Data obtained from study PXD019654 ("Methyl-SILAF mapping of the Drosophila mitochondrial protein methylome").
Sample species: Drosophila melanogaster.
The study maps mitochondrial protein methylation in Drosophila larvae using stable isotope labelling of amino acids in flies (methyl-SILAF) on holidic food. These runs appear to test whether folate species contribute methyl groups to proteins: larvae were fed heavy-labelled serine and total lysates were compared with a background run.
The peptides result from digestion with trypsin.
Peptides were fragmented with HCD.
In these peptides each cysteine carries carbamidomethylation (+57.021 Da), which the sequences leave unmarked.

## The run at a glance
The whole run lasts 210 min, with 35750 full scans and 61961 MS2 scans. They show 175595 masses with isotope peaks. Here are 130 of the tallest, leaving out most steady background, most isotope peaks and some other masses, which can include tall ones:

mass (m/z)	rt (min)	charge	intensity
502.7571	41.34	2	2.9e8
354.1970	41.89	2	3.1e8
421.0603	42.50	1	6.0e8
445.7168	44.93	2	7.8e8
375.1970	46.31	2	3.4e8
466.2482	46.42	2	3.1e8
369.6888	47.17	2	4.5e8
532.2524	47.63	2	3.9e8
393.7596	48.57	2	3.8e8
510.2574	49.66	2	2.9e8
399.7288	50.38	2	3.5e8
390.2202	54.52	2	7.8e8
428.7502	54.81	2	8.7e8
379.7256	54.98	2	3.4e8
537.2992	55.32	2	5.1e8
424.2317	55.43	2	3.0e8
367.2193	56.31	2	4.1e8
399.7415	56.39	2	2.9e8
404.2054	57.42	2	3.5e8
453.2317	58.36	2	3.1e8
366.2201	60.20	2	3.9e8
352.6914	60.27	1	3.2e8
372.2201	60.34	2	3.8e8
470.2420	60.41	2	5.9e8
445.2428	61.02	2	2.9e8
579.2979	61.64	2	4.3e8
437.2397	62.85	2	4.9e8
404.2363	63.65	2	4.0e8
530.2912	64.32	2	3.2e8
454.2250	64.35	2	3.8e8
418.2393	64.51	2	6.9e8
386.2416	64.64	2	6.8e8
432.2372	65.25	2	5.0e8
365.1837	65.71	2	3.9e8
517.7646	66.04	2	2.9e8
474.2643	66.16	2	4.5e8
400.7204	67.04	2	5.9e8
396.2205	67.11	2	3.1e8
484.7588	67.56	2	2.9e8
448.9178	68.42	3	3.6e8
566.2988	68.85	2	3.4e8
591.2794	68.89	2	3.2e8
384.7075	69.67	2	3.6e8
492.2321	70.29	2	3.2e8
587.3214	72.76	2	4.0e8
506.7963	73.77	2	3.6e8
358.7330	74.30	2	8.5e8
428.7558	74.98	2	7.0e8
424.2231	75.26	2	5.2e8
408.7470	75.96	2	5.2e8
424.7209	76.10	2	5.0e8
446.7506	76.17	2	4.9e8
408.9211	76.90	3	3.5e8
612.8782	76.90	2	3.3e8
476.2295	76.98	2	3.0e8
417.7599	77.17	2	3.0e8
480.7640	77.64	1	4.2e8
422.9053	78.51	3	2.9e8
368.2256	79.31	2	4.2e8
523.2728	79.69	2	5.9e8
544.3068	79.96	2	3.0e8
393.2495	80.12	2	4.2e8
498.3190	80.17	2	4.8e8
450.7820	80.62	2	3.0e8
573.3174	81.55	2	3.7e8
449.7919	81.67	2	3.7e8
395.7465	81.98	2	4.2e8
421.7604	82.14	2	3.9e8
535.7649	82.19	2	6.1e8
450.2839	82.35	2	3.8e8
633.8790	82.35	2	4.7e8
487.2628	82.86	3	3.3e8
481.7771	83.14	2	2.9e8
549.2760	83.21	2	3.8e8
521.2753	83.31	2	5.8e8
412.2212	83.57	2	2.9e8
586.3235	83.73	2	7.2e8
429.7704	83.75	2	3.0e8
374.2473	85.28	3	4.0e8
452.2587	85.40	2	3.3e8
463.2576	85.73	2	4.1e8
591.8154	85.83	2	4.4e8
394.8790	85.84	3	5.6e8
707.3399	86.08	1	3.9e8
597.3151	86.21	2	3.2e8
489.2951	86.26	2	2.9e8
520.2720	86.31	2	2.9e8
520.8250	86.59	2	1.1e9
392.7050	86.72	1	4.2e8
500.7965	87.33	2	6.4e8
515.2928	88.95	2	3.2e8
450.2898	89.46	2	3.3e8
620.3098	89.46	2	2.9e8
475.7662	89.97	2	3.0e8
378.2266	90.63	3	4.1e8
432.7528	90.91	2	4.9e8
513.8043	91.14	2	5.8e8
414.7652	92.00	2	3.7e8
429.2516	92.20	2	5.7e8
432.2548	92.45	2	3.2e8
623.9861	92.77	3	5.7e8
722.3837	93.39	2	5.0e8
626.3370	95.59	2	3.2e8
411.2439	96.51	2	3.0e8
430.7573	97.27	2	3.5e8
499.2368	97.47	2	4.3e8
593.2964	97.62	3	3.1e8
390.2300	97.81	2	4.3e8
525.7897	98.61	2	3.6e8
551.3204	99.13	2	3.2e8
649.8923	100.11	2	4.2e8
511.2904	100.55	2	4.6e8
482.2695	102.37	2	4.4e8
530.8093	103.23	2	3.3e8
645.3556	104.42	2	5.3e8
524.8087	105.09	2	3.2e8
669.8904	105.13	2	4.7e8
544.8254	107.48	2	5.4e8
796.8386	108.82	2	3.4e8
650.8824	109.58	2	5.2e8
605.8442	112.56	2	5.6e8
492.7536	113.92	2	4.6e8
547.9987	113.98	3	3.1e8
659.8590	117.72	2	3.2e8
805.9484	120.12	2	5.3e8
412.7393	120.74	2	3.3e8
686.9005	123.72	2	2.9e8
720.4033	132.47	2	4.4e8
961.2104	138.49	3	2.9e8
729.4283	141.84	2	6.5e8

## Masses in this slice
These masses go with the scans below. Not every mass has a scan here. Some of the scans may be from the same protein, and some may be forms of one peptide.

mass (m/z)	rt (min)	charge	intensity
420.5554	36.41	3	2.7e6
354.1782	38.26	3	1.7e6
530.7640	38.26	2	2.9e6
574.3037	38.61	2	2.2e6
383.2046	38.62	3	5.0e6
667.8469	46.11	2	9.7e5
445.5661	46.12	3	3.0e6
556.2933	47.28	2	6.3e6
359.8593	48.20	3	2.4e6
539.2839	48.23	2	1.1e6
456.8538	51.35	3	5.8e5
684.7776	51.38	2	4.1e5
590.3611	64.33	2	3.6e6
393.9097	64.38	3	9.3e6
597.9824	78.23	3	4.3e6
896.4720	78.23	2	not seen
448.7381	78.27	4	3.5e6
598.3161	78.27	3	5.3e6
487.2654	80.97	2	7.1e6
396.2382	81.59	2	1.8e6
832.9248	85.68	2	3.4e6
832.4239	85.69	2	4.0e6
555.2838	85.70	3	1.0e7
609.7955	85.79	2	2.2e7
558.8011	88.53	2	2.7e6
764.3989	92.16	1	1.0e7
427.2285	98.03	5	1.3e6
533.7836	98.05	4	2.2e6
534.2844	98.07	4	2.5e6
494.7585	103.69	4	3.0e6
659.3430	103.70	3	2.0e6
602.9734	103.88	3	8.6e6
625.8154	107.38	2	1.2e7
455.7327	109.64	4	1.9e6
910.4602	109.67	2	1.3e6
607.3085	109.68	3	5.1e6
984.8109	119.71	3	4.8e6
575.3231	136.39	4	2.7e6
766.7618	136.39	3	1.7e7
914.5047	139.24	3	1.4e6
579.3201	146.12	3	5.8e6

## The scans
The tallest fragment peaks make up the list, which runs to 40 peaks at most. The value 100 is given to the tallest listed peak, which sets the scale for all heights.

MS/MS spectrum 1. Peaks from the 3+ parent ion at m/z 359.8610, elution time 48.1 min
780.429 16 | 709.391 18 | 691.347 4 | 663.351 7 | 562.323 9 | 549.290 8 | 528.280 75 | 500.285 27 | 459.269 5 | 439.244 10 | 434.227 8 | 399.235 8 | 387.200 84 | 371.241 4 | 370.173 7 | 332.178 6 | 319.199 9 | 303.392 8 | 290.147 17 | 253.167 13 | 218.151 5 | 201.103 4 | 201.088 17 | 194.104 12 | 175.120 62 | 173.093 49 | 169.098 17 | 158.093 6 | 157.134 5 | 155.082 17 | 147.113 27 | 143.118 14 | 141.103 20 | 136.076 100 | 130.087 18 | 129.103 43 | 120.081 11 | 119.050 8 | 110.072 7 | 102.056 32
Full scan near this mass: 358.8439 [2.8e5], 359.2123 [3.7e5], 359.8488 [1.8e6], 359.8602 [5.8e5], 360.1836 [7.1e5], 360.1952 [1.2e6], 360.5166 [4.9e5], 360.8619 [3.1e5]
Fragment assignments:
m/z 147.11: y1+ +K
m/z 218.15: y2+ +A
m/z 319.20: y3+ +T
m/z 434.23: y4+ +D
m/z 562.32: y5+ +K
m/z 709.39: y6+ +F
m/z 780.43: y7+ +A
m/z 439.24: y8++ +P
m/z 201.09: b2+ +AE
m/z 129.10: y1-H2O+
m/z 130.09: y1-NH3+
m/z 173.09: a2+
m/z 102.06: imm. E
m/z 120.08: imm. F
Likeliest peptide: AEPAFKDTAK
ID confidence: 90%
Other contenders: none in contention

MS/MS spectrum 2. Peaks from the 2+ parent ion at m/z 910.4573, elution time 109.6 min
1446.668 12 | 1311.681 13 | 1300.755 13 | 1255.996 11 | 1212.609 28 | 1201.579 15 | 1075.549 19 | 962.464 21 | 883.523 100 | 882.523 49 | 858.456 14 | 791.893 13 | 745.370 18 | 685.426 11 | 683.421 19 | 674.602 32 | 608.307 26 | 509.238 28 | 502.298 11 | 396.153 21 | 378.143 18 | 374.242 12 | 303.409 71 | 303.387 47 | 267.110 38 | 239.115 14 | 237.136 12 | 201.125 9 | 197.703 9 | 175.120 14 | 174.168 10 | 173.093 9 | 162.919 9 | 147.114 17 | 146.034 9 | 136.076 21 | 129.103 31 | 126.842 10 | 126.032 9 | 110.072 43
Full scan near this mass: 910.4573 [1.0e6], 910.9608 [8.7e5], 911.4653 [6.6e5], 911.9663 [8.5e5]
Fragment assignments:
m/z 147.11: y1+ +K
m/z 374.24: y3+ +NI
m/z 962.46: y8+
m/z 1075.55: y9+ +I
m/z 1212.61: y10+ +H
m/z 1311.68: y11+ +V
m/z 267.11: b2+ +HE
m/z 396.15: b3+ +E
m/z 509.24: b4+ +I
m/z 608.31: b5+ +V
m/z 745.37: b6+ +H
m/z 858.46: b7+ +I
m/z 1201.58: b10+ +DDL
m/z 1446.67: b12+ +MN
m/z 129.10: y1-H2O+
m/z 378.14: b3-H2O+
m/z 239.12: a2+
m/z 237.14: internal VH
m/z 110.07: imm. H
Likeliest peptide: HEEIVHIDDLMNNIK
ID confidence: 99%
Other contenders: none in contention

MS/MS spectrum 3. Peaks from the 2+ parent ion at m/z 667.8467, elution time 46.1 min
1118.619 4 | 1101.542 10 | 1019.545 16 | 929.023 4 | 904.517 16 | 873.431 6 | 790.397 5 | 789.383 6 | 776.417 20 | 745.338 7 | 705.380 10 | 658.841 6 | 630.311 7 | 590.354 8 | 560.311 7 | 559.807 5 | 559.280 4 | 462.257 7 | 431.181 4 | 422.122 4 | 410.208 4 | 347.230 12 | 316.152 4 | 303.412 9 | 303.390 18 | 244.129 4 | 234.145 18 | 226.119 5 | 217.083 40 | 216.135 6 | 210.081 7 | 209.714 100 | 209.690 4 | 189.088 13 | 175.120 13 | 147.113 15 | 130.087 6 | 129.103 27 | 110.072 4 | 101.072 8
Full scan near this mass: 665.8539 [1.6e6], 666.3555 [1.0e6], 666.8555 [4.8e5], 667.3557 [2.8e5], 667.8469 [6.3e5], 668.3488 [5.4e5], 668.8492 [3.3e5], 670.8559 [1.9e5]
Fragment assignments:
m/z 147.11: y1+ +K
m/z 234.15: y2+ +S
m/z 347.23: y3+ +L
m/z 462.26: y4+ +D
m/z 590.35: y5+ +K
m/z 705.38: y6+ +D
m/z 776.42: y7+ +A
m/z 904.52: y8+ +K
m/z 1019.55: y9+ +D
m/z 1118.62: y10+ +V
m/z 559.81: y10++
m/z 217.08: b2+ +SE
m/z 316.15: b3+ +V
m/z 431.18: b4+ +D
m/z 559.28: b5+ +K
m/z 630.31: b6+ +A
m/z 745.34: b7+ +D
m/z 873.43: b8+ +K
m/z 1101.54: b10+ +DL
m/z 129.10: y1-H2O+
m/z 130.09: y1-NH3+
m/z 216.14: y2-H2O+
m/z 189.09: a2+
m/z 658.84: prec-H2O++
m/z 244.13: internal DK
Likeliest peptide: SEVDKADKDLSK
ID confidence: 99%
Other contenders: none in contention

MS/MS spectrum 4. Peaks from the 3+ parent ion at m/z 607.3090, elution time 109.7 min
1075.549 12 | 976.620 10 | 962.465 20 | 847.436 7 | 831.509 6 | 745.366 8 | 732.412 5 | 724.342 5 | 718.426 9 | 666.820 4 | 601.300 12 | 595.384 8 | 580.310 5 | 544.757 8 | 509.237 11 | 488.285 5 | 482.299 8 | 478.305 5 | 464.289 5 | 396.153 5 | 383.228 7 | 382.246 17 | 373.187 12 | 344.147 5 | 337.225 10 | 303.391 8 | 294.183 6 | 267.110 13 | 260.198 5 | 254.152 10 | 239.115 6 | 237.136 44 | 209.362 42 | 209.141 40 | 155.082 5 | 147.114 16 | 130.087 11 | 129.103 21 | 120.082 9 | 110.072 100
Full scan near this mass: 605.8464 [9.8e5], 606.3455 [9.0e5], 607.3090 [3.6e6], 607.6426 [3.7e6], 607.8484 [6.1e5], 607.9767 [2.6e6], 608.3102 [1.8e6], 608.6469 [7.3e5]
Same neutral mass as scan 2, in a different charge state and at about the same time. The peaks in common include that scan's b2+, b3+, b4+, b6+, y1+, y8+ and y9+.
Fragment assignments:
m/z 147.11: y1+ +K
m/z 260.20: y2+ +I
m/z 488.29: y4+ +NN
m/z 732.41: y6+ +LM
m/z 847.44: y7+ +D
m/z 962.47: y8+ +D
m/z 1075.55: y9+ +I
m/z 267.11: b2+ +HE
m/z 396.15: b3+ +E
m/z 509.24: b4+ +I
m/z 745.37: b6+ +VH
m/z 373.19: b6++
m/z 544.76: b9++ +IDD
m/z 601.30: b10++ +L
m/z 666.82: b11++ +M
m/z 129.10: y1-H2O+
m/z 130.09: y1-NH3+
m/z 239.12: a2+
m/z 209.14: internal VH-CO
m/z 237.14: internal VH
m/z 344.15: internal IDD
m/z 110.07: imm. H
Likeliest peptide: HEEIVHIDDLMNNIK
ID confidence: 99%
Other contenders: none in contention

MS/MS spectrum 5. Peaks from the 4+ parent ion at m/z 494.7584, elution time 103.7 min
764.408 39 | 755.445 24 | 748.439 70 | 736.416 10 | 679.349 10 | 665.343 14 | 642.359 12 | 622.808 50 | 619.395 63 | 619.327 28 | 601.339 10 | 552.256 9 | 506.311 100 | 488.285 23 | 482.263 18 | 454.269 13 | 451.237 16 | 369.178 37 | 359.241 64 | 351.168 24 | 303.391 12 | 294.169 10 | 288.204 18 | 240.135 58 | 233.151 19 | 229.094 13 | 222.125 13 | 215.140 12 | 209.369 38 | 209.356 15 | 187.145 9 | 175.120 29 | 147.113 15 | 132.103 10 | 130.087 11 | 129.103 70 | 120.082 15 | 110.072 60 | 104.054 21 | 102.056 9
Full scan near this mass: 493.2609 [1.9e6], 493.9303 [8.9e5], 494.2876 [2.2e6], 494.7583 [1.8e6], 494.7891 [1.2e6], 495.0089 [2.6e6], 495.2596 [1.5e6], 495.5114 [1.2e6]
Relative to scan 4, the neutral mass is about 156.10 Da heavier. Shared peaks include scan 4's y1+ and y4+. Shifted by that mass, divided by the ion's charge: that scan's b3+ to 552.26 (b4+ here), b4+ to 665.34 (b5+ here), b6++ to 451.24 (b7++ here), b9++ to 622.81 (b10++ here), b10++ to 679.35 (b11++ here).
Fragment assignments:
m/z 147.11: y1+ +K
m/z 488.29: y4+ +NNI
m/z 619.33: y5+ +M
m/z 294.17: b2+ +RH
m/z 552.26: b4+ +EE
m/z 665.34: b5+ +I
m/z 764.41: b6+ +V
m/z 451.24: b7++ +H
m/z 622.81: b10++ +IDD
m/z 679.35: b11++ +L
m/z 129.10: y1-H2O+
m/z 130.09: y1-NH3+
m/z 736.42: a6+
m/z 102.06: imm. E
m/z 104.05: imm. M
m/z 110.07: imm. H
Likeliest peptide: RHEEIVHIDDLMNNIK
ID confidence: 99%
Other contenders: none in contention

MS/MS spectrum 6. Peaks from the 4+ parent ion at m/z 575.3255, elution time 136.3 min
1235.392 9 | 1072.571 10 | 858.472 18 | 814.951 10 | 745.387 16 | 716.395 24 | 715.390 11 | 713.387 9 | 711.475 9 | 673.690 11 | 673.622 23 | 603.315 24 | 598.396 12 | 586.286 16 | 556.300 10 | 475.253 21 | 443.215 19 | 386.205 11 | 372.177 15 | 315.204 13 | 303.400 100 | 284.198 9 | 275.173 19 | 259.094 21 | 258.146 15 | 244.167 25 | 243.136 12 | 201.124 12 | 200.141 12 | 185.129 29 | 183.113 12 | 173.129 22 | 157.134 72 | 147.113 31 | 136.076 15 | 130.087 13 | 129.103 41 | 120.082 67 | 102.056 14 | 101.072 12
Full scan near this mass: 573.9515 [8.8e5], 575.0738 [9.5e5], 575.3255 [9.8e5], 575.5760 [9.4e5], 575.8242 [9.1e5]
Fragment assignments:
m/z 147.11: y1+ +K
m/z 275.17: y2+ +Q
m/z 475.25: y4+ +AE
m/z 603.32: y5+ +Q
m/z 716.40: y6+ +L
m/z 1072.57: y9+ +EQV
m/z 814.95: y14++
m/z 185.13: b2+ +AI
m/z 443.22: b4+ +EE
m/z 556.30: b5+ +L
m/z 129.10: y1-H2O+
m/z 130.09: y1-NH3+
m/z 258.15: y2-NH3+
m/z 386.21: y3-H2O+
m/z 586.29: y5-NH3+
m/z 157.13: a2+
m/z 372.18: internal IEE
m/z 101.07: imm. Q
m/z 102.06: imm. E
Likeliest peptide: AIEELISLLDKEQVLQAEQK as its M+1 isotope
ID confidence: 99%
Other contenders: none in contention

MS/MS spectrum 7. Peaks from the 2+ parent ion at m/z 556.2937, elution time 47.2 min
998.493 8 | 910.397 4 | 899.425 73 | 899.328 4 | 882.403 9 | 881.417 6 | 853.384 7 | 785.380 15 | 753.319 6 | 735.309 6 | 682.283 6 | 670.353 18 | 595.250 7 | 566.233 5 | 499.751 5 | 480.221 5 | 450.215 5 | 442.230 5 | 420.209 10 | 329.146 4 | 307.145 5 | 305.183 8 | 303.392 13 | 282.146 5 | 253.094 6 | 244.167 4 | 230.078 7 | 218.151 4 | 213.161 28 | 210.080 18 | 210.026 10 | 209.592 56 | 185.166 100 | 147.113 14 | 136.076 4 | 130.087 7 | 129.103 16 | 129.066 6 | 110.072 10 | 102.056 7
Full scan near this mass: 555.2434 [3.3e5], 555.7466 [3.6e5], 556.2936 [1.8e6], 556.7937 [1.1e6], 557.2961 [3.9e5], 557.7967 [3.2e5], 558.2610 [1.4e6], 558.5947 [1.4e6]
Fragment assignments:
m/z 147.11: y1+ +K
m/z 218.15: y2+ +A
m/z 305.18: y3+ +S
m/z 420.21: y4+ +D
m/z 670.35: y6+ +IH
m/z 785.38: y7+ +D
m/z 899.43: y8+ +N
m/z 450.22: y8++
m/z 998.49: y9+ +V
m/z 499.75: y9++
m/z 213.16: b2+ +LV
m/z 442.23: b4+ +ND
m/z 129.10: y1-H2O+
m/z 130.09: y1-NH3+
m/z 881.42: y8-H2O+
m/z 882.40: y8-NH3+
m/z 185.17: a2+
m/z 230.08: internal ND
m/z 253.09: internal HD
m/z 329.15: internal VND
m/z 480.22: internal NDIH
m/z 110.07: imm. H
Likeliest peptide: LVNDIHDSAK
ID confidence: 99%
Other contenders: none in contention

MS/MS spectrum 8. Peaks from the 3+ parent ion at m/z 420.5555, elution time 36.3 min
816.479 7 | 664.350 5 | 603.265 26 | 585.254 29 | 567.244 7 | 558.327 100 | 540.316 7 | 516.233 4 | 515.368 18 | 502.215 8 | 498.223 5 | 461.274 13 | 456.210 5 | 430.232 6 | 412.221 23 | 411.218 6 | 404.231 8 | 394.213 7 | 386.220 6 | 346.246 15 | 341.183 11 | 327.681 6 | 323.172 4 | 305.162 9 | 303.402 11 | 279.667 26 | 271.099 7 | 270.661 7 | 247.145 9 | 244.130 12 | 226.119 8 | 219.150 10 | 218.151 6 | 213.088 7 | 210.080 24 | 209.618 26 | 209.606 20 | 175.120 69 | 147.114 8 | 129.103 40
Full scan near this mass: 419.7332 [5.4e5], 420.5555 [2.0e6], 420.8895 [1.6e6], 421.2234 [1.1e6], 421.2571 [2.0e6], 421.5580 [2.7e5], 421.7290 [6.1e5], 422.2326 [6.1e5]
Fragment assignments:
m/z 147.11: y1+ +K
m/z 218.15: y2+ +A
m/z 346.25: y3+ +K
m/z 461.27: y4+ +D
m/z 558.33: y5+ +P
m/z 279.67: y5++
m/z 244.13: b2+ +DK
m/z 502.22: b4+ +EE
m/z 603.27: b5+ +T
m/z 129.10: y1-H2O+
m/z 540.32: y5-H2O+
m/z 270.66: y5-H2O++
m/z 226.12: b2-H2O+
m/z 585.25: b5-H2O+
m/z 213.09: internal PD
m/z 341.18: internal PDK
m/z 412.22: internal PDKA
Likeliest peptide: DKEETVPDKAK
ID confidence: 99%
Other contenders: none in contention

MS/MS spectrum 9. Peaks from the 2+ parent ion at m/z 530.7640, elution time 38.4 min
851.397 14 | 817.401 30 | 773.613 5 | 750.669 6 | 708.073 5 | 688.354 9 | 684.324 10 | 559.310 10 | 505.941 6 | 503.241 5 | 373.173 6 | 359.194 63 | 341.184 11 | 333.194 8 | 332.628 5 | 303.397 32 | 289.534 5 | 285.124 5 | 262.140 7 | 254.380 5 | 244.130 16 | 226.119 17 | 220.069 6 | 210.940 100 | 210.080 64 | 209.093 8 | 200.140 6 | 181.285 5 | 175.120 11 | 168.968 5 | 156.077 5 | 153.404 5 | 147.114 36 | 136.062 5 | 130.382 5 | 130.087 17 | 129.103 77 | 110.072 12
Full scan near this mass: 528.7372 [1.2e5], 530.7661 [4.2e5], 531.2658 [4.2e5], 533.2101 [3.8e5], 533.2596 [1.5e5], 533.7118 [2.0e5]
Against scan 8, the neutral mass is about 199.13 Da lighter. Shared peaks include that scan's b2+ and y1+. Shifted by that mass: scan 8's y4+ to 262.14 (y2+ here), y5+ to 359.19 (y3+ here).
Fragment assignments:
m/z 147.11: y1+ +K
m/z 262.14: y2+ +D
m/z 359.19: y3+ +P
m/z 559.31: y5+ +TV
m/z 688.35: y6+ +E
m/z 817.40: y7+ +E
m/z 244.13: b2+ +DK
m/z 373.17: b3+ +E
m/z 129.10: y1-H2O+
m/z 130.09: y1-NH3+
m/z 341.18: y3-H2O+
m/z 226.12: b2-H2O+
m/z 684.32: b6-H2O+
Likeliest peptide: DKEETVPDK
ID confidence: 99%
Other contenders: none in contention

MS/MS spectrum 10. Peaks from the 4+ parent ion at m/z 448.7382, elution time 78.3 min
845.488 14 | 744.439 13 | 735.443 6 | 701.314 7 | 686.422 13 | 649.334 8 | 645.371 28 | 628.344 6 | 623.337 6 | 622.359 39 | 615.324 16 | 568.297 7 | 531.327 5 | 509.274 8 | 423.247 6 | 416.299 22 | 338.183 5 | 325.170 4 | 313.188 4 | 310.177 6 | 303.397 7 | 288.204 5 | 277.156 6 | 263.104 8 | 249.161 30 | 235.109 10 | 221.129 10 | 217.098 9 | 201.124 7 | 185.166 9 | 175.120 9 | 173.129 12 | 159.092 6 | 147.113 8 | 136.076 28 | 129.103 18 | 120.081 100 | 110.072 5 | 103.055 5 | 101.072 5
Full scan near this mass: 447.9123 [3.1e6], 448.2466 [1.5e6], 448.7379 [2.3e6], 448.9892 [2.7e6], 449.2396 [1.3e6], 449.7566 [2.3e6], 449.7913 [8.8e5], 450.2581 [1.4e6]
Fragment assignments:
m/z 147.11: y1+ +K
m/z 416.30: y3+ +IR
m/z 531.33: y4+ +D
m/z 645.37: y5+ +N
m/z 744.44: y6+ +V
m/z 845.49: y7+ +T
m/z 423.25: y7++
m/z 263.10: b2+ +FD
m/z 129.10: y1-H2O+
m/z 628.34: y5-NH3+
m/z 235.11: a2+
m/z 173.13: internal VT-CO
m/z 201.12: internal VT
m/z 120.08: imm. F
Likeliest peptide: FDADKDGVVTVNDIRK
ID confidence: 90%
Other contenders: none in contention

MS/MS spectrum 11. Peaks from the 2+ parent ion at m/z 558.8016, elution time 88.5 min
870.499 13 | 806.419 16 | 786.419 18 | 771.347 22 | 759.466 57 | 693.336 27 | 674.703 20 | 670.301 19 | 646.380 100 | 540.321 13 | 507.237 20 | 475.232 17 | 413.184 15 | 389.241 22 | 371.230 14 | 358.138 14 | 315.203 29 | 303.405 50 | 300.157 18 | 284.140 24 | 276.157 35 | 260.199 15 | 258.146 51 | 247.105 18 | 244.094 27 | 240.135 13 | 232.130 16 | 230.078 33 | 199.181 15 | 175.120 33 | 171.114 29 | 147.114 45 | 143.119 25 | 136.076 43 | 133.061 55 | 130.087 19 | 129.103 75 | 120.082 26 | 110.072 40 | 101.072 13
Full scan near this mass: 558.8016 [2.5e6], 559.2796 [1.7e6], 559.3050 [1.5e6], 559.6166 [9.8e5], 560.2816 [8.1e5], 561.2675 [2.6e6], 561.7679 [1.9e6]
Fragment assignments:
m/z 147.11: y1+ +K
m/z 276.16: y2+ +E
m/z 389.24: y3+ +I
m/z 646.38: y6+ +SGL
m/z 759.47: y7+ +L
m/z 230.08: b3+ +GGD
m/z 358.14: b4+ +Q
m/z 129.10: y1-H2O+
m/z 130.09: y1-NH3+
m/z 258.15: y2-H2O+
m/z 371.23: y3-H2O+
m/z 870.50: y8-NH3+
m/z 101.07: imm. Q
Likeliest peptide: GGDQLSGLIEK
ID confidence: 99%
Other contenders: none in contention

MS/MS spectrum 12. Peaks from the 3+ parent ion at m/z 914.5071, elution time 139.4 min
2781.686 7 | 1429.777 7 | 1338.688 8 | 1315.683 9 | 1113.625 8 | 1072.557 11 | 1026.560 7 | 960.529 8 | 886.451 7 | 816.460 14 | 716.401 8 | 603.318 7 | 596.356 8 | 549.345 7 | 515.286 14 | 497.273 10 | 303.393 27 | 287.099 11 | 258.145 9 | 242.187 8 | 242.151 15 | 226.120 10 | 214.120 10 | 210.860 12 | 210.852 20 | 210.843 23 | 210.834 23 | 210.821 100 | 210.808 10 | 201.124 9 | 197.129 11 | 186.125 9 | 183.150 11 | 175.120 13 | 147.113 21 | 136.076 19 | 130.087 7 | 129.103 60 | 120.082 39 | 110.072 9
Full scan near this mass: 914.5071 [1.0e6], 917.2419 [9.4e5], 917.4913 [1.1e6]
Fragment assignments:
m/z 147.11: y1+ +K
m/z 603.32: y5+
m/z 716.40: y6+ +L
m/z 1072.56: y9+ +EQV
m/z 1315.68: y11+ +DK
m/z 1113.63: y19++
m/z 201.12: b2+ +LS
m/z 515.29: b5+ +DKA
m/z 258.15: b5++
m/z 886.45: b8+ +IEE
m/z 129.10: y1-H2O+
m/z 130.09: y1-NH3+
m/z 497.27: b5-H2O+
Likeliest peptide: LSDKAIEELISLLDKEQVLQAEQK as its M+1 isotope
ID confidence: 90%
Other contenders: none in contention

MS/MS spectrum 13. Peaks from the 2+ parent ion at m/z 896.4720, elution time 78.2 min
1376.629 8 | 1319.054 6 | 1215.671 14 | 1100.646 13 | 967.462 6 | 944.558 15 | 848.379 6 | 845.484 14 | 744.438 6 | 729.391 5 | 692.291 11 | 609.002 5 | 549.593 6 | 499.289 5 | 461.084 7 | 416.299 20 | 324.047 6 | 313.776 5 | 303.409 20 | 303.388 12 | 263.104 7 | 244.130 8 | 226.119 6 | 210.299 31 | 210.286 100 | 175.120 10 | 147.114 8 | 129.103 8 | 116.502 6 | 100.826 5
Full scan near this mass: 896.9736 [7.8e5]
The same neutral mass as scan 10, at another charge and at about the same time. Shared peaks include that scan's b2+, y1+, y3+, y6+ and y7+.
Fragment assignments:
m/z 147.11: y1+ +K
m/z 416.30: y3+ +IR
m/z 744.44: y6+ +VND
m/z 845.48: y7+ +T
m/z 944.56: y8+ +V
m/z 1100.65: y10+ +GV
m/z 1215.67: y11+ +D
m/z 263.10: b2+ +FD
m/z 692.29: b6+
m/z 848.38: b8+ +GV
m/z 1376.63: b13+
m/z 129.10: y1-H2O+
Likeliest peptide: FDADKDGVVTVNDIRK
ID confidence: 99%
Other contenders: none in contention

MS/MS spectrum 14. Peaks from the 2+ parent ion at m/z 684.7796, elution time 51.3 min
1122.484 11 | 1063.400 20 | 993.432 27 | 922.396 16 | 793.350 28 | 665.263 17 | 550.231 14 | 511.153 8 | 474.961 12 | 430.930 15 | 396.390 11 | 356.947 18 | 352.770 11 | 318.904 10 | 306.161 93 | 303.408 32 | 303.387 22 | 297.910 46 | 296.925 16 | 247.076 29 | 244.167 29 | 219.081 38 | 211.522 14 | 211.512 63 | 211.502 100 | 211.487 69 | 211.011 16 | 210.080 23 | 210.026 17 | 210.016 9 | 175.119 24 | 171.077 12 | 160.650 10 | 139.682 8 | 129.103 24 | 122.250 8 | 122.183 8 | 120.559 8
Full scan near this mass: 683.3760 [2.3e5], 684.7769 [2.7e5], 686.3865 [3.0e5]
Fragment assignments:
m/z 175.12: y1+ +R
m/z 306.16: y2+ +M
m/z 550.23: y4+ +ED
m/z 665.26: y5+ +D
m/z 793.35: y6+ +K
m/z 922.40: y7+ +E
m/z 993.43: y8+ +A
m/z 1122.48: y9+ +E
m/z 247.08: b2+ +DM
m/z 1063.40: b9+
m/z 219.08: a2+
Likeliest peptide: DMEAEKDEDMR
ID confidence: 99%
Other contenders: none in contention

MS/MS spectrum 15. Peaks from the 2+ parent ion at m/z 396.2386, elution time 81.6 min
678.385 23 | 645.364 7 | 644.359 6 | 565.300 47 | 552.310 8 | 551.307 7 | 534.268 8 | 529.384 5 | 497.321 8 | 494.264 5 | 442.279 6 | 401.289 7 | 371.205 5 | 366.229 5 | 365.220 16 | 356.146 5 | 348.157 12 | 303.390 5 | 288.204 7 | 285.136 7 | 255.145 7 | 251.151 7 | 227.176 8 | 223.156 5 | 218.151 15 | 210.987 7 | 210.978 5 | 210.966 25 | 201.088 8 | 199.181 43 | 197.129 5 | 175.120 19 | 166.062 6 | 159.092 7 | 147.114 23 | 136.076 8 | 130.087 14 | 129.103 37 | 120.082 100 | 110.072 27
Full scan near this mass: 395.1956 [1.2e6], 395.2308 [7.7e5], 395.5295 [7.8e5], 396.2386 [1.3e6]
Fragment assignments:
m/z 147.11: y1+ +K
m/z 218.15: y2+ +A
m/z 365.22: y3+ +F
m/z 494.26: y4+ +E
m/z 565.30: y5+ +A
m/z 678.39: y6+ +L
m/z 227.18: b2+ +LL
m/z 645.36: b6+
m/z 129.10: y1-H2O+
m/z 130.09: y1-NH3+
m/z 199.18: a2+
m/z 201.09: internal AE
m/z 348.16: internal AEF
m/z 120.08: imm. F
Likeliest peptide: LLAEFAK
ID confidence: 99%
Other contenders: none in contention

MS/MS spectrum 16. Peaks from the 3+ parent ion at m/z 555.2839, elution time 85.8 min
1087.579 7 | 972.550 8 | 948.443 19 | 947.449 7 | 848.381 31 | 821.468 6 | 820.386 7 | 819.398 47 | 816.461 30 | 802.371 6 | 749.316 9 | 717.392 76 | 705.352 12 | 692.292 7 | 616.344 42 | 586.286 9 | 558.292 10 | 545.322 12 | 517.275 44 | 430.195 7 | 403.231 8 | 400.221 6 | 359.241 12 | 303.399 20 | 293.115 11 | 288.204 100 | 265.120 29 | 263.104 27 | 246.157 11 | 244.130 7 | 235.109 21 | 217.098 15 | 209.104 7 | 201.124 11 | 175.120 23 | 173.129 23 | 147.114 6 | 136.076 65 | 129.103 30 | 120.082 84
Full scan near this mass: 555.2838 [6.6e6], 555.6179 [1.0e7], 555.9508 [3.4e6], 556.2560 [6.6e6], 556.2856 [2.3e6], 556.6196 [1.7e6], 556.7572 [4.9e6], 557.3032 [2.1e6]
Compared with scan 10, the neutral mass is about 128.09 Da lighter. The peaks in common include scan 10's b2+. Moved by the same mass: that scan's y3+ to 288.20 (y2+ here), y4+ to 403.23 (y3+ here), y5+ to 517.28 (y4+ here), y6+ to 616.34 (y5+ here), y7+ to 717.39 (y6+ here).
Fragment assignments:
m/z 175.12: y1+ +R
m/z 288.20: y2+ +I
m/z 403.23: y3+ +D
m/z 517.28: y4+ +N
m/z 616.34: y5+ +V
m/z 717.39: y6+ +T
m/z 816.46: y7+ +V
m/z 972.55: y9+ +GV
m/z 1087.58: y10+ +D
m/z 263.10: b2+ +FD
m/z 692.29: b6+
m/z 749.32: b7+ +G
m/z 848.38: b8+ +V
m/z 947.45: b9+ +V
m/z 400.22: y7-NH3++
m/z 235.11: a2+
m/z 820.39: a8+
m/z 173.13: internal VT-CO
m/z 201.12: internal VT
m/z 244.13: internal DK
m/z 430.20: internal DADK
m/z 120.08: imm. F
Likeliest peptide: FDADKDGVVTVNDIR
ID confidence: 99%
Other contenders: none in contention

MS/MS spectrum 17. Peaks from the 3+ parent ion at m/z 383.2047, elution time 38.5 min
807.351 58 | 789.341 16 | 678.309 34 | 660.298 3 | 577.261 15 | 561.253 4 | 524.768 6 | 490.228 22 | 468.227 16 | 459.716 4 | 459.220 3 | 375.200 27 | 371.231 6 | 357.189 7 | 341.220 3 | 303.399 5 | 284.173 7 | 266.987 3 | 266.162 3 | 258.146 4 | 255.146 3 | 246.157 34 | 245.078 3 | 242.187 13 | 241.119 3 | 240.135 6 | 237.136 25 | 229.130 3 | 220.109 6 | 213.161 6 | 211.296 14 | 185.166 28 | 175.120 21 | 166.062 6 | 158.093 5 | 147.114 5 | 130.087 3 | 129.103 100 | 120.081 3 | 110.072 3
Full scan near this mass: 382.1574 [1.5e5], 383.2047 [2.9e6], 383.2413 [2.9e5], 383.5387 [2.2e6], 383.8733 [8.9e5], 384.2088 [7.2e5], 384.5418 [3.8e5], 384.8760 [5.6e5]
Fragment assignments:
m/z 175.12: y1+ +R
m/z 246.16: y2+ +A
m/z 375.20: y3+ +E
m/z 490.23: y4+ +D
m/z 577.26: y5+ +S
m/z 678.31: y6+ +T
m/z 807.35: y7+ +E
m/z 468.23: y8++ +K
m/z 524.77: y9++ +L
m/z 213.16: b2+ +VL
m/z 158.09: y1-NH3+
m/z 229.13: y2-NH3+
m/z 357.19: y3-H2O+
m/z 660.30: y6-H2O+
m/z 789.34: y7-H2O+
m/z 459.22: y8-H2O++
m/z 459.72: y8-NH3++
m/z 185.17: a2+
m/z 240.14: internal KE-H2O
m/z 242.19: internal LK
m/z 245.08: internal DE
m/z 258.15: internal KE
m/z 371.23: internal LKE
Likeliest peptide: VLKETSDEAR
ID confidence: 99%
Other contenders: none in contention

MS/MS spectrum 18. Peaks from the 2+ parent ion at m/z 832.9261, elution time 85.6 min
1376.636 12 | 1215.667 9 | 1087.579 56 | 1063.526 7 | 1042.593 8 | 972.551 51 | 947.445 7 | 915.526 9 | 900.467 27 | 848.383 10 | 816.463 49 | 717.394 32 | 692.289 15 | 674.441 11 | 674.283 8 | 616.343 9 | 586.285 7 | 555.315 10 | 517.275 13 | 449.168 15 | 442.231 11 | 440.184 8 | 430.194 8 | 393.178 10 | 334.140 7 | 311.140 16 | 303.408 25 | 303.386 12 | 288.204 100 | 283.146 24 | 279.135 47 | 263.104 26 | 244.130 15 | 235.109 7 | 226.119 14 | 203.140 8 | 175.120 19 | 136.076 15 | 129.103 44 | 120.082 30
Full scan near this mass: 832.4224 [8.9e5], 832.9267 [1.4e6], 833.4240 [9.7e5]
Fragment assignments:
m/z 175.12: y1+ +R
m/z 288.20: y2+ +I
m/z 517.28: y4+ +ND
m/z 616.34: y5+ +V
m/z 717.39: y6+ +T
m/z 816.46: y7+ +V
m/z 915.53: y8+ +V
m/z 972.55: y9+ +G
m/z 1087.58: y10+ +D
m/z 1215.67: y11+ +K
m/z 263.10: b2+ +FD
m/z 334.14: b3+ +A
m/z 449.17: b4+ +D
m/z 692.29: b6+ +KD
m/z 848.38: b8+ +GV
m/z 947.45: b9+ +V
m/z 1376.64: b13+
m/z 674.28: b6-H2O+
m/z 235.11: a2+
m/z 244.13: internal DK
m/z 430.19: internal DADK
m/z 442.23: internal VNDI
m/z 120.08: imm. F
Likeliest peptide: FDADKDGVVTVNDIR as its M+1 isotope
ID confidence: 99%
Other contenders: none in contention

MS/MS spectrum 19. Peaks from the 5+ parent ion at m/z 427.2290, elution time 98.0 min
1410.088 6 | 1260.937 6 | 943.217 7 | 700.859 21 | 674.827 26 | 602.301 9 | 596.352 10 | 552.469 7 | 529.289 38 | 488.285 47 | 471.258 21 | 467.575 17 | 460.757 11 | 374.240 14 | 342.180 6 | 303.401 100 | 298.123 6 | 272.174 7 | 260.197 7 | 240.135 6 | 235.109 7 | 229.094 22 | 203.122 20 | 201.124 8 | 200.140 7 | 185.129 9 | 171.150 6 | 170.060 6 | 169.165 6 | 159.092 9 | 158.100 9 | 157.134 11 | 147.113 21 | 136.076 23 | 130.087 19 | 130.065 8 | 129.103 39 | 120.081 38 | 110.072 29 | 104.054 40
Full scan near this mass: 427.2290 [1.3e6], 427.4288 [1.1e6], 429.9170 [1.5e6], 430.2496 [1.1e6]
Against scan 5, the neutral mass is about 156.10 Da heavier. Recurring here: scan 5's y1+ and y4+. Shifted by that mass, divided by the ion's charge: scan 5's b7++ to 529.29 (b8++ here), b10++ to 700.86 (b11++ here).
Fragment assignments:
m/z 147.11: y1+ +K
m/z 260.20: y2+ +I
m/z 374.24: y3+ +N
m/z 488.29: y4+ +N
m/z 460.76: b7++
m/z 529.29: b8++ +H
m/z 700.86: b11++ +IDD
m/z 467.58: b11+++
m/z 129.10: y1-H2O+
m/z 130.09: y1-NH3+
m/z 471.26: y4-NH3+
m/z 602.30: y5-NH3+
m/z 229.09: internal NN
m/z 342.18: internal NNI
m/z 104.05: imm. M
m/z 110.07: imm. H
Likeliest peptide: RRHEEIVHIDDLMNNIK
ID confidence: 90%
Other contenders: none in contention

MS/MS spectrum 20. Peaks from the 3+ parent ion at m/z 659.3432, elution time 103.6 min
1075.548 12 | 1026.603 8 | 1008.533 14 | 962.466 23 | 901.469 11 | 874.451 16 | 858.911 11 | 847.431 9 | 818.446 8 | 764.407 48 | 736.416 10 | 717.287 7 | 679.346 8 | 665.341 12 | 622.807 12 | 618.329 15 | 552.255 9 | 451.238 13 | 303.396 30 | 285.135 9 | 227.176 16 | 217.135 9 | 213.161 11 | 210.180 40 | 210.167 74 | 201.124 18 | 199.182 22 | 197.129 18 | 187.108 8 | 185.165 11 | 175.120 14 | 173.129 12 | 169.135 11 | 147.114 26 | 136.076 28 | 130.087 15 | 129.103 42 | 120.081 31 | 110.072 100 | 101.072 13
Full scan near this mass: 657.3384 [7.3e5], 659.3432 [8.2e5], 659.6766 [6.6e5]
Same neutral mass as scan 5, at another charge and at about the same time. Recurring here: that scan's b4+, b5+, b6+, b7++, b10++, b11++ and y1+.
Fragment assignments:
m/z 147.11: y1+ +K
m/z 847.43: y7+
m/z 962.47: y8+ +D
m/z 1075.55: y9+ +I
m/z 552.26: b4+
m/z 665.34: b5+ +I
m/z 764.41: b6+ +V
m/z 901.47: b7+ +H
m/z 451.24: b7++
m/z 622.81: b10++ +IDD
m/z 679.35: b11++ +L
m/z 858.91: b14++ +MNN
m/z 129.10: y1-H2O+
m/z 130.09: y1-NH3+
m/z 736.42: a6+
m/z 110.07: imm. H
Likeliest peptide: RHEEIVHIDDLMNNIK
ID confidence: 99%
Other contenders: none in contention

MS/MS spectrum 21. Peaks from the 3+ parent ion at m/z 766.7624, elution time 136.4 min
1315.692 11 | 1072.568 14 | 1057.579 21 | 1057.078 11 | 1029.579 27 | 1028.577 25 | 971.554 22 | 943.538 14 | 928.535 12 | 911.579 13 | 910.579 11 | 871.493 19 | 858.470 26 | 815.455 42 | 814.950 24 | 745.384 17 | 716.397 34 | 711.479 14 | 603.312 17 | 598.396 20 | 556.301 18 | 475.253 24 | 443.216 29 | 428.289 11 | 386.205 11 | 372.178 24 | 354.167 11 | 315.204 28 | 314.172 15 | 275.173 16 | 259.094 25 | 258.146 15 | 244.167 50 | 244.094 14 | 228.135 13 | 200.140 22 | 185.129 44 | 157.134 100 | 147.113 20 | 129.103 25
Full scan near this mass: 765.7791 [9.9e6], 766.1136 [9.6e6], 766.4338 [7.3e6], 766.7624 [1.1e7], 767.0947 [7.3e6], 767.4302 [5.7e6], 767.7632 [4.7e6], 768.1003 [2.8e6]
Fragment assignments:
m/z 147.11: y1+ +K
m/z 275.17: y2+ +Q
m/z 475.25: y4+ +AE
m/z 603.31: y5+ +Q
m/z 716.40: y6+ +L
m/z 1072.57: y9+ +EQV
m/z 1315.69: y11+ +DK
m/z 814.95: y14++ +SLL
m/z 871.49: y15++ +I
m/z 1057.08: y18++ +EEL
m/z 185.13: b2+ +AI
m/z 314.17: b3+ +E
m/z 443.22: b4+ +E
m/z 556.30: b5+ +L
m/z 129.10: y1-H2O+
m/z 258.15: y2-NH3+
m/z 386.21: y3-H2O+
m/z 157.13: a2+
m/z 200.14: internal QV-CO
m/z 228.14: internal QV
m/z 259.09: internal EE
m/z 354.17: internal IEE-H2O
m/z 372.18: internal IEE
m/z 815.46: y14++ M+1
m/z 1057.58: y18++ M+1
Likeliest peptide: AIEELISLLDKEQVLQAEQK as its M+1 isotope
ID confidence: 99%
Other contenders: none in contention

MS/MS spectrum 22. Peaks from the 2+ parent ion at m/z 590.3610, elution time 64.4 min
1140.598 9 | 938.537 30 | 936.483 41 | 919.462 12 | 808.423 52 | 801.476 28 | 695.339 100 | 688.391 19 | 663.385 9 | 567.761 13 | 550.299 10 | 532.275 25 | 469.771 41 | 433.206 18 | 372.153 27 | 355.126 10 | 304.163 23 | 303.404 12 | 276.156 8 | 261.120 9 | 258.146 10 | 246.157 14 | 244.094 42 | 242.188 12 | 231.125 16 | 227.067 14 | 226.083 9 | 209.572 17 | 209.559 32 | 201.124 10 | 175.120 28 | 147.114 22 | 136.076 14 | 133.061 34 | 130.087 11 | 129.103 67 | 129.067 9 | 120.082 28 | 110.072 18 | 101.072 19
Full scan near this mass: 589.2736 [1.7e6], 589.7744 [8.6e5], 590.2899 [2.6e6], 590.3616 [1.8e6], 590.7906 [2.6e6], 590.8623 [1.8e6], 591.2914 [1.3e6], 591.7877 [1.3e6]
Fragment assignments:
m/z 147.11: y1+ +K
m/z 276.16: y2+ +E
m/z 688.39: y6+
m/z 801.48: y7+ +I
m/z 938.54: y8+ +H
m/z 469.77: y8++
m/z 242.19: b2+ +LK
m/z 129.10: y1-H2O+
m/z 130.09: y1-NH3+
m/z 258.15: y2-H2O+
m/z 110.07: imm. H
Likeliest peptide: LKHIEAVLEK
ID confidence: 99%
Other contenders: none in contention
Apparently also in the isolation window: DQQIYVEER [z=2] - y1+ 175.12, b2+ 244.09, y2+ 304.16, b3+ 372.15, y3+ 433.21, y4+ 532.28, y5+ 695.34, y6+ 808.42, y7+ 936.48

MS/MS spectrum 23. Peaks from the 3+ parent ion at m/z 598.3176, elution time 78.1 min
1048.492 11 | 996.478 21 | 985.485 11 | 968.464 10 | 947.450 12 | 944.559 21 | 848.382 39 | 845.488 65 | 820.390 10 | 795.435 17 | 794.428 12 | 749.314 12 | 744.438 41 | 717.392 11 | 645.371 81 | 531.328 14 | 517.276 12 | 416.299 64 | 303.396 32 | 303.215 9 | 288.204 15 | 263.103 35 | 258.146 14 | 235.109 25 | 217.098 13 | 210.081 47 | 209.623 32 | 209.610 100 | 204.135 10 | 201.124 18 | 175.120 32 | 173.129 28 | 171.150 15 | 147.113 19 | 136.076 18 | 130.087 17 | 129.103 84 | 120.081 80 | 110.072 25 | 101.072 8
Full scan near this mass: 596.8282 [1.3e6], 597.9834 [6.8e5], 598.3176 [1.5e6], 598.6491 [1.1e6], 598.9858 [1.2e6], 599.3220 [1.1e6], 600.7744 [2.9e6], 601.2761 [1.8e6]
Fragment assignments:
m/z 147.11: y1+ +K
m/z 303.22: y2+ +R
m/z 416.30: y3+ +I
m/z 531.33: y4+ +D
m/z 645.37: y5+ +N
m/z 744.44: y6+ +V
m/z 845.49: y7+ +T
m/z 944.56: y8+ +V
m/z 263.10: b2+ +FD
m/z 749.31: b7+
m/z 848.38: b8+ +V
m/z 947.45: b9+ +V
m/z 1048.49: b10+ +T
m/z 129.10: y1-H2O+
m/z 130.09: y1-NH3+
m/z 235.11: a2+
m/z 820.39: a8+
m/z 173.13: internal VT-CO
m/z 201.12: internal VT
m/z 120.08: imm. F
Likeliest peptide: FDADKDGVVTVNDIRK as its M+1 isotope
ID confidence: 99%
Other contenders: none in contention

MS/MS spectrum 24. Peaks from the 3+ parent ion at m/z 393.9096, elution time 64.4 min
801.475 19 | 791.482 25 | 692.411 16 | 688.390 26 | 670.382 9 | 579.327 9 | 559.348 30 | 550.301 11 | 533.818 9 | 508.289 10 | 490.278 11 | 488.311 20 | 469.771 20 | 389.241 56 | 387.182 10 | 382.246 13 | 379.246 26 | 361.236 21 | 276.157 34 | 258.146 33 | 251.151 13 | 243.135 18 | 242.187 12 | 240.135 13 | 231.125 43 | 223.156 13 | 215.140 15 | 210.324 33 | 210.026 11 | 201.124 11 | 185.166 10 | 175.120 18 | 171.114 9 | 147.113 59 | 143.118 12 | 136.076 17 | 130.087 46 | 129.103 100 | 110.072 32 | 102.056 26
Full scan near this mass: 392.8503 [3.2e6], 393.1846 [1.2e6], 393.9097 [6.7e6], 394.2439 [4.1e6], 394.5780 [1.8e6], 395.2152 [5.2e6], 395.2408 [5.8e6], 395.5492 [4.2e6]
Same neutral mass as scan 22, at another charge and at about the same time. The peaks in common include scan 22's b2+, y1+, y2+, y6+, y7+ and y8++.
Fragment assignments:
m/z 147.11: y1+ +K
m/z 276.16: y2+ +E
m/z 389.24: y3+ +L
m/z 488.31: y4+ +V
m/z 559.35: y5+ +A
m/z 688.39: y6+ +E
m/z 801.48: y7+ +I
m/z 469.77: y8++ +H
m/z 533.82: y9++ +K
m/z 242.19: b2+ +LK
m/z 379.25: b3+ +H
m/z 692.41: b6+ +IEA
m/z 791.48: b7+ +V
m/z 129.10: y1-H2O+
m/z 130.09: y1-NH3+
m/z 258.15: y2-H2O+
m/z 670.38: y6-H2O+
m/z 361.24: b3-H2O+
m/z 143.12: internal AV-CO
m/z 171.11: internal AV
m/z 215.14: internal IE-CO
m/z 223.16: internal HI-CO
m/z 243.14: internal IE
m/z 251.15: internal HI
m/z 508.29: internal KHIE
m/z 102.06: imm. E
m/z 110.07: imm. H
Likeliest peptide: LKHIEAVLEK
ID confidence: 99%
Other contenders: none in contention

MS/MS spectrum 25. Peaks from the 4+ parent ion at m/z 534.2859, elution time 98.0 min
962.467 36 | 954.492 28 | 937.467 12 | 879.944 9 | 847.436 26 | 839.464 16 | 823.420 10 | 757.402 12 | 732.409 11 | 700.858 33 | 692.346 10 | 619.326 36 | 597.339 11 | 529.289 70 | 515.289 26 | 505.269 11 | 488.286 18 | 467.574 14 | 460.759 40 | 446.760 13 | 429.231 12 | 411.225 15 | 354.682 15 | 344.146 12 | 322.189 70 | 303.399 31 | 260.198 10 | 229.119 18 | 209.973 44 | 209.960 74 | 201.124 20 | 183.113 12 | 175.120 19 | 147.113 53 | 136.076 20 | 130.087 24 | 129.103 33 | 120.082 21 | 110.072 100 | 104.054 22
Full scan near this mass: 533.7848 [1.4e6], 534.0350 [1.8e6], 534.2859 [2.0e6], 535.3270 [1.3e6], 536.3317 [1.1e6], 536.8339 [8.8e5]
Fragment assignments:
m/z 147.11: y1+ +K
m/z 260.20: y2+ +I
m/z 488.29: y4+ +NN
m/z 619.33: y5+ +M
m/z 732.41: y6+ +L
m/z 847.44: y7+ +D
m/z 962.47: y8+ +D
m/z 354.68: b5++
m/z 411.23: b6++ +I
m/z 460.76: b7++ +V
m/z 529.29: b8++ +H
m/z 429.23: b10+++ +ID
m/z 700.86: b11++ +D
m/z 467.57: b11+++
m/z 757.40: b12++ +L
m/z 505.27: b12+++
m/z 879.94: b14++ +MN
m/z 129.10: y1-H2O+
m/z 130.09: y1-NH3+
m/z 692.35: b11-NH3++
m/z 201.12: internal ID-CO
m/z 229.12: internal ID
m/z 344.15: internal IDD
m/z 104.05: imm. M
m/z 110.07: imm. H
Likeliest peptide: RRHEEIVHIDDLMNNIK as its M+2 isotope
ID confidence: 99%
Other contenders: none in contention

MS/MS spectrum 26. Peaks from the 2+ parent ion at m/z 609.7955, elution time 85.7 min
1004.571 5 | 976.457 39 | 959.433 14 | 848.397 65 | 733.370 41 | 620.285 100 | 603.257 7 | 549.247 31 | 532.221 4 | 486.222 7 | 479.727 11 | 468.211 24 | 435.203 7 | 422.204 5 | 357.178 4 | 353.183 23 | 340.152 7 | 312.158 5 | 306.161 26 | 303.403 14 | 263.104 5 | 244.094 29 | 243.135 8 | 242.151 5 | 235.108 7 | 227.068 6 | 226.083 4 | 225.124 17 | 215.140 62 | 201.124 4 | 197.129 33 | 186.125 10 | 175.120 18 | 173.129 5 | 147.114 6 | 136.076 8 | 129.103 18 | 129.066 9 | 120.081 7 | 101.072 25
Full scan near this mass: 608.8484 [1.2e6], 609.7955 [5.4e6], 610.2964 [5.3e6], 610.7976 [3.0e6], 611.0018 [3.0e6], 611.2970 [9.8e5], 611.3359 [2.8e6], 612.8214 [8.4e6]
Fragment assignments:
m/z 175.12: y1+ +R
m/z 306.16: y2+ +M
m/z 435.20: y3+ +E
m/z 549.25: y4+ +N
m/z 620.29: y5+ +A
m/z 733.37: y6+ +I
m/z 848.40: y7+ +D
m/z 976.46: y8+ +Q
m/z 243.14: b2+ +EI
m/z 486.22: b4+ +QD
m/z 532.22: y4-NH3+
m/z 603.26: y5-NH3+
m/z 959.43: y8-NH3+
m/z 479.73: y8-H2O++
m/z 225.12: b2-H2O+
m/z 353.18: b3-H2O+
m/z 468.21: b4-H2O+
m/z 215.14: a2+
m/z 242.15: internal IQ
m/z 244.09: internal QD
m/z 357.18: internal IQD
m/z 101.07: imm. Q
Likeliest peptide: EIQDIANEMR
ID confidence: 99%
Other contenders: none in contention

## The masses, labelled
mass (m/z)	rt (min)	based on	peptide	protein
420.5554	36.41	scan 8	DKEETVPDKAK	Letm1
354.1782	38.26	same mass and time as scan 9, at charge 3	DKEETVPDK	Letm1
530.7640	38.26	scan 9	DKEETVPDK	Letm1
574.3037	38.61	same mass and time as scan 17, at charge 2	VLKETSDEAR	Letm1
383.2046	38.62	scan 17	VLKETSDEAR	Letm1
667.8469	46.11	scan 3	SEVDKADKDLSK	Letm1
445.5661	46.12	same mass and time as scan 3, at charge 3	SEVDKADKDLSK	Letm1
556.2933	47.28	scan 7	LVNDIHDSAK	Letm1
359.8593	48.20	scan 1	AEPAFKDTAK	Letm1
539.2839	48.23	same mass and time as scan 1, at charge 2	AEPAFKDTAK	Letm1
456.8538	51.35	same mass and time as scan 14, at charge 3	DMEAEKDEDMR	mRF1
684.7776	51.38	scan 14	DMEAEKDEDMR	mRF1
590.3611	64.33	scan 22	LKHIEAVLEK	Letm1
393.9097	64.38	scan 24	LKHIEAVLEK	Letm1
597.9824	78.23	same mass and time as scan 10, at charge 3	FDADKDGVVTVNDIRK	Letm1
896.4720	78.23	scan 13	FDADKDGVVTVNDIRK	Letm1
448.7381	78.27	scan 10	FDADKDGVVTVNDIRK	Letm1
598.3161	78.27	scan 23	FDADKDGVVTVNDIRK as its M+1 isotope	Letm1
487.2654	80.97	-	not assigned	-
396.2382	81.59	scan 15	LLAEFAK	Tig
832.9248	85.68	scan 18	FDADKDGVVTVNDIR as its M+1 isotope	Letm1
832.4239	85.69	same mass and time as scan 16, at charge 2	FDADKDGVVTVNDIR	Letm1
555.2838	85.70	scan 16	FDADKDGVVTVNDIR	Letm1
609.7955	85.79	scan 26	EIQDIANEMR	Letm1
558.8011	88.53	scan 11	GGDQLSGLIEK	mRF1
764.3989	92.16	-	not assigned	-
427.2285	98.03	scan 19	RRHEEIVHIDDLMNNIK	Letm1
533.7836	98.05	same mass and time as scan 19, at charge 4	RRHEEIVHIDDLMNNIK	Letm1
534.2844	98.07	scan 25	RRHEEIVHIDDLMNNIK as its M+2 isotope	Letm1
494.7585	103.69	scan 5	RHEEIVHIDDLMNNIK	Letm1
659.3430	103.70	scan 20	RHEEIVHIDDLMNNIK	Letm1
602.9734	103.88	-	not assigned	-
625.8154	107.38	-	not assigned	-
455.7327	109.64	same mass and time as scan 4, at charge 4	HEEIVHIDDLMNNIK	Letm1
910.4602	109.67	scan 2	HEEIVHIDDLMNNIK	Letm1
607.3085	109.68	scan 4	HEEIVHIDDLMNNIK	Letm1
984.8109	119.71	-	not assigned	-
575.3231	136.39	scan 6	AIEELISLLDKEQVLQAEQK as its M+1 isotope	Letm1
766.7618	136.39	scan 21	AIEELISLLDKEQVLQAEQK as its M+1 isotope	Letm1
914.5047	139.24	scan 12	LSDKAIEELISLLDKEQVLQAEQK as its M+1 isotope	Letm1
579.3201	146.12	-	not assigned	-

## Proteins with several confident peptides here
- Scans 1, 2, 3, 4, 5, 6, 7, 8, 9, 10, 12, 13, 16, 17, 18, 19, 20, 21, 22, 23, 24, 25 and 26: 15 peptides of Mitochondrial proton/calcium exchanger protein (Letm1, P91927). These scans cover residues 745-797, 809-832, 849-891 and 895-904 of its 1013 residues.
- Scans 11 and 14: 2 peptides of LD18447p (mRF1, Q9VK20). These scans cover residues 84-94 and 355-365 of its 392 residues.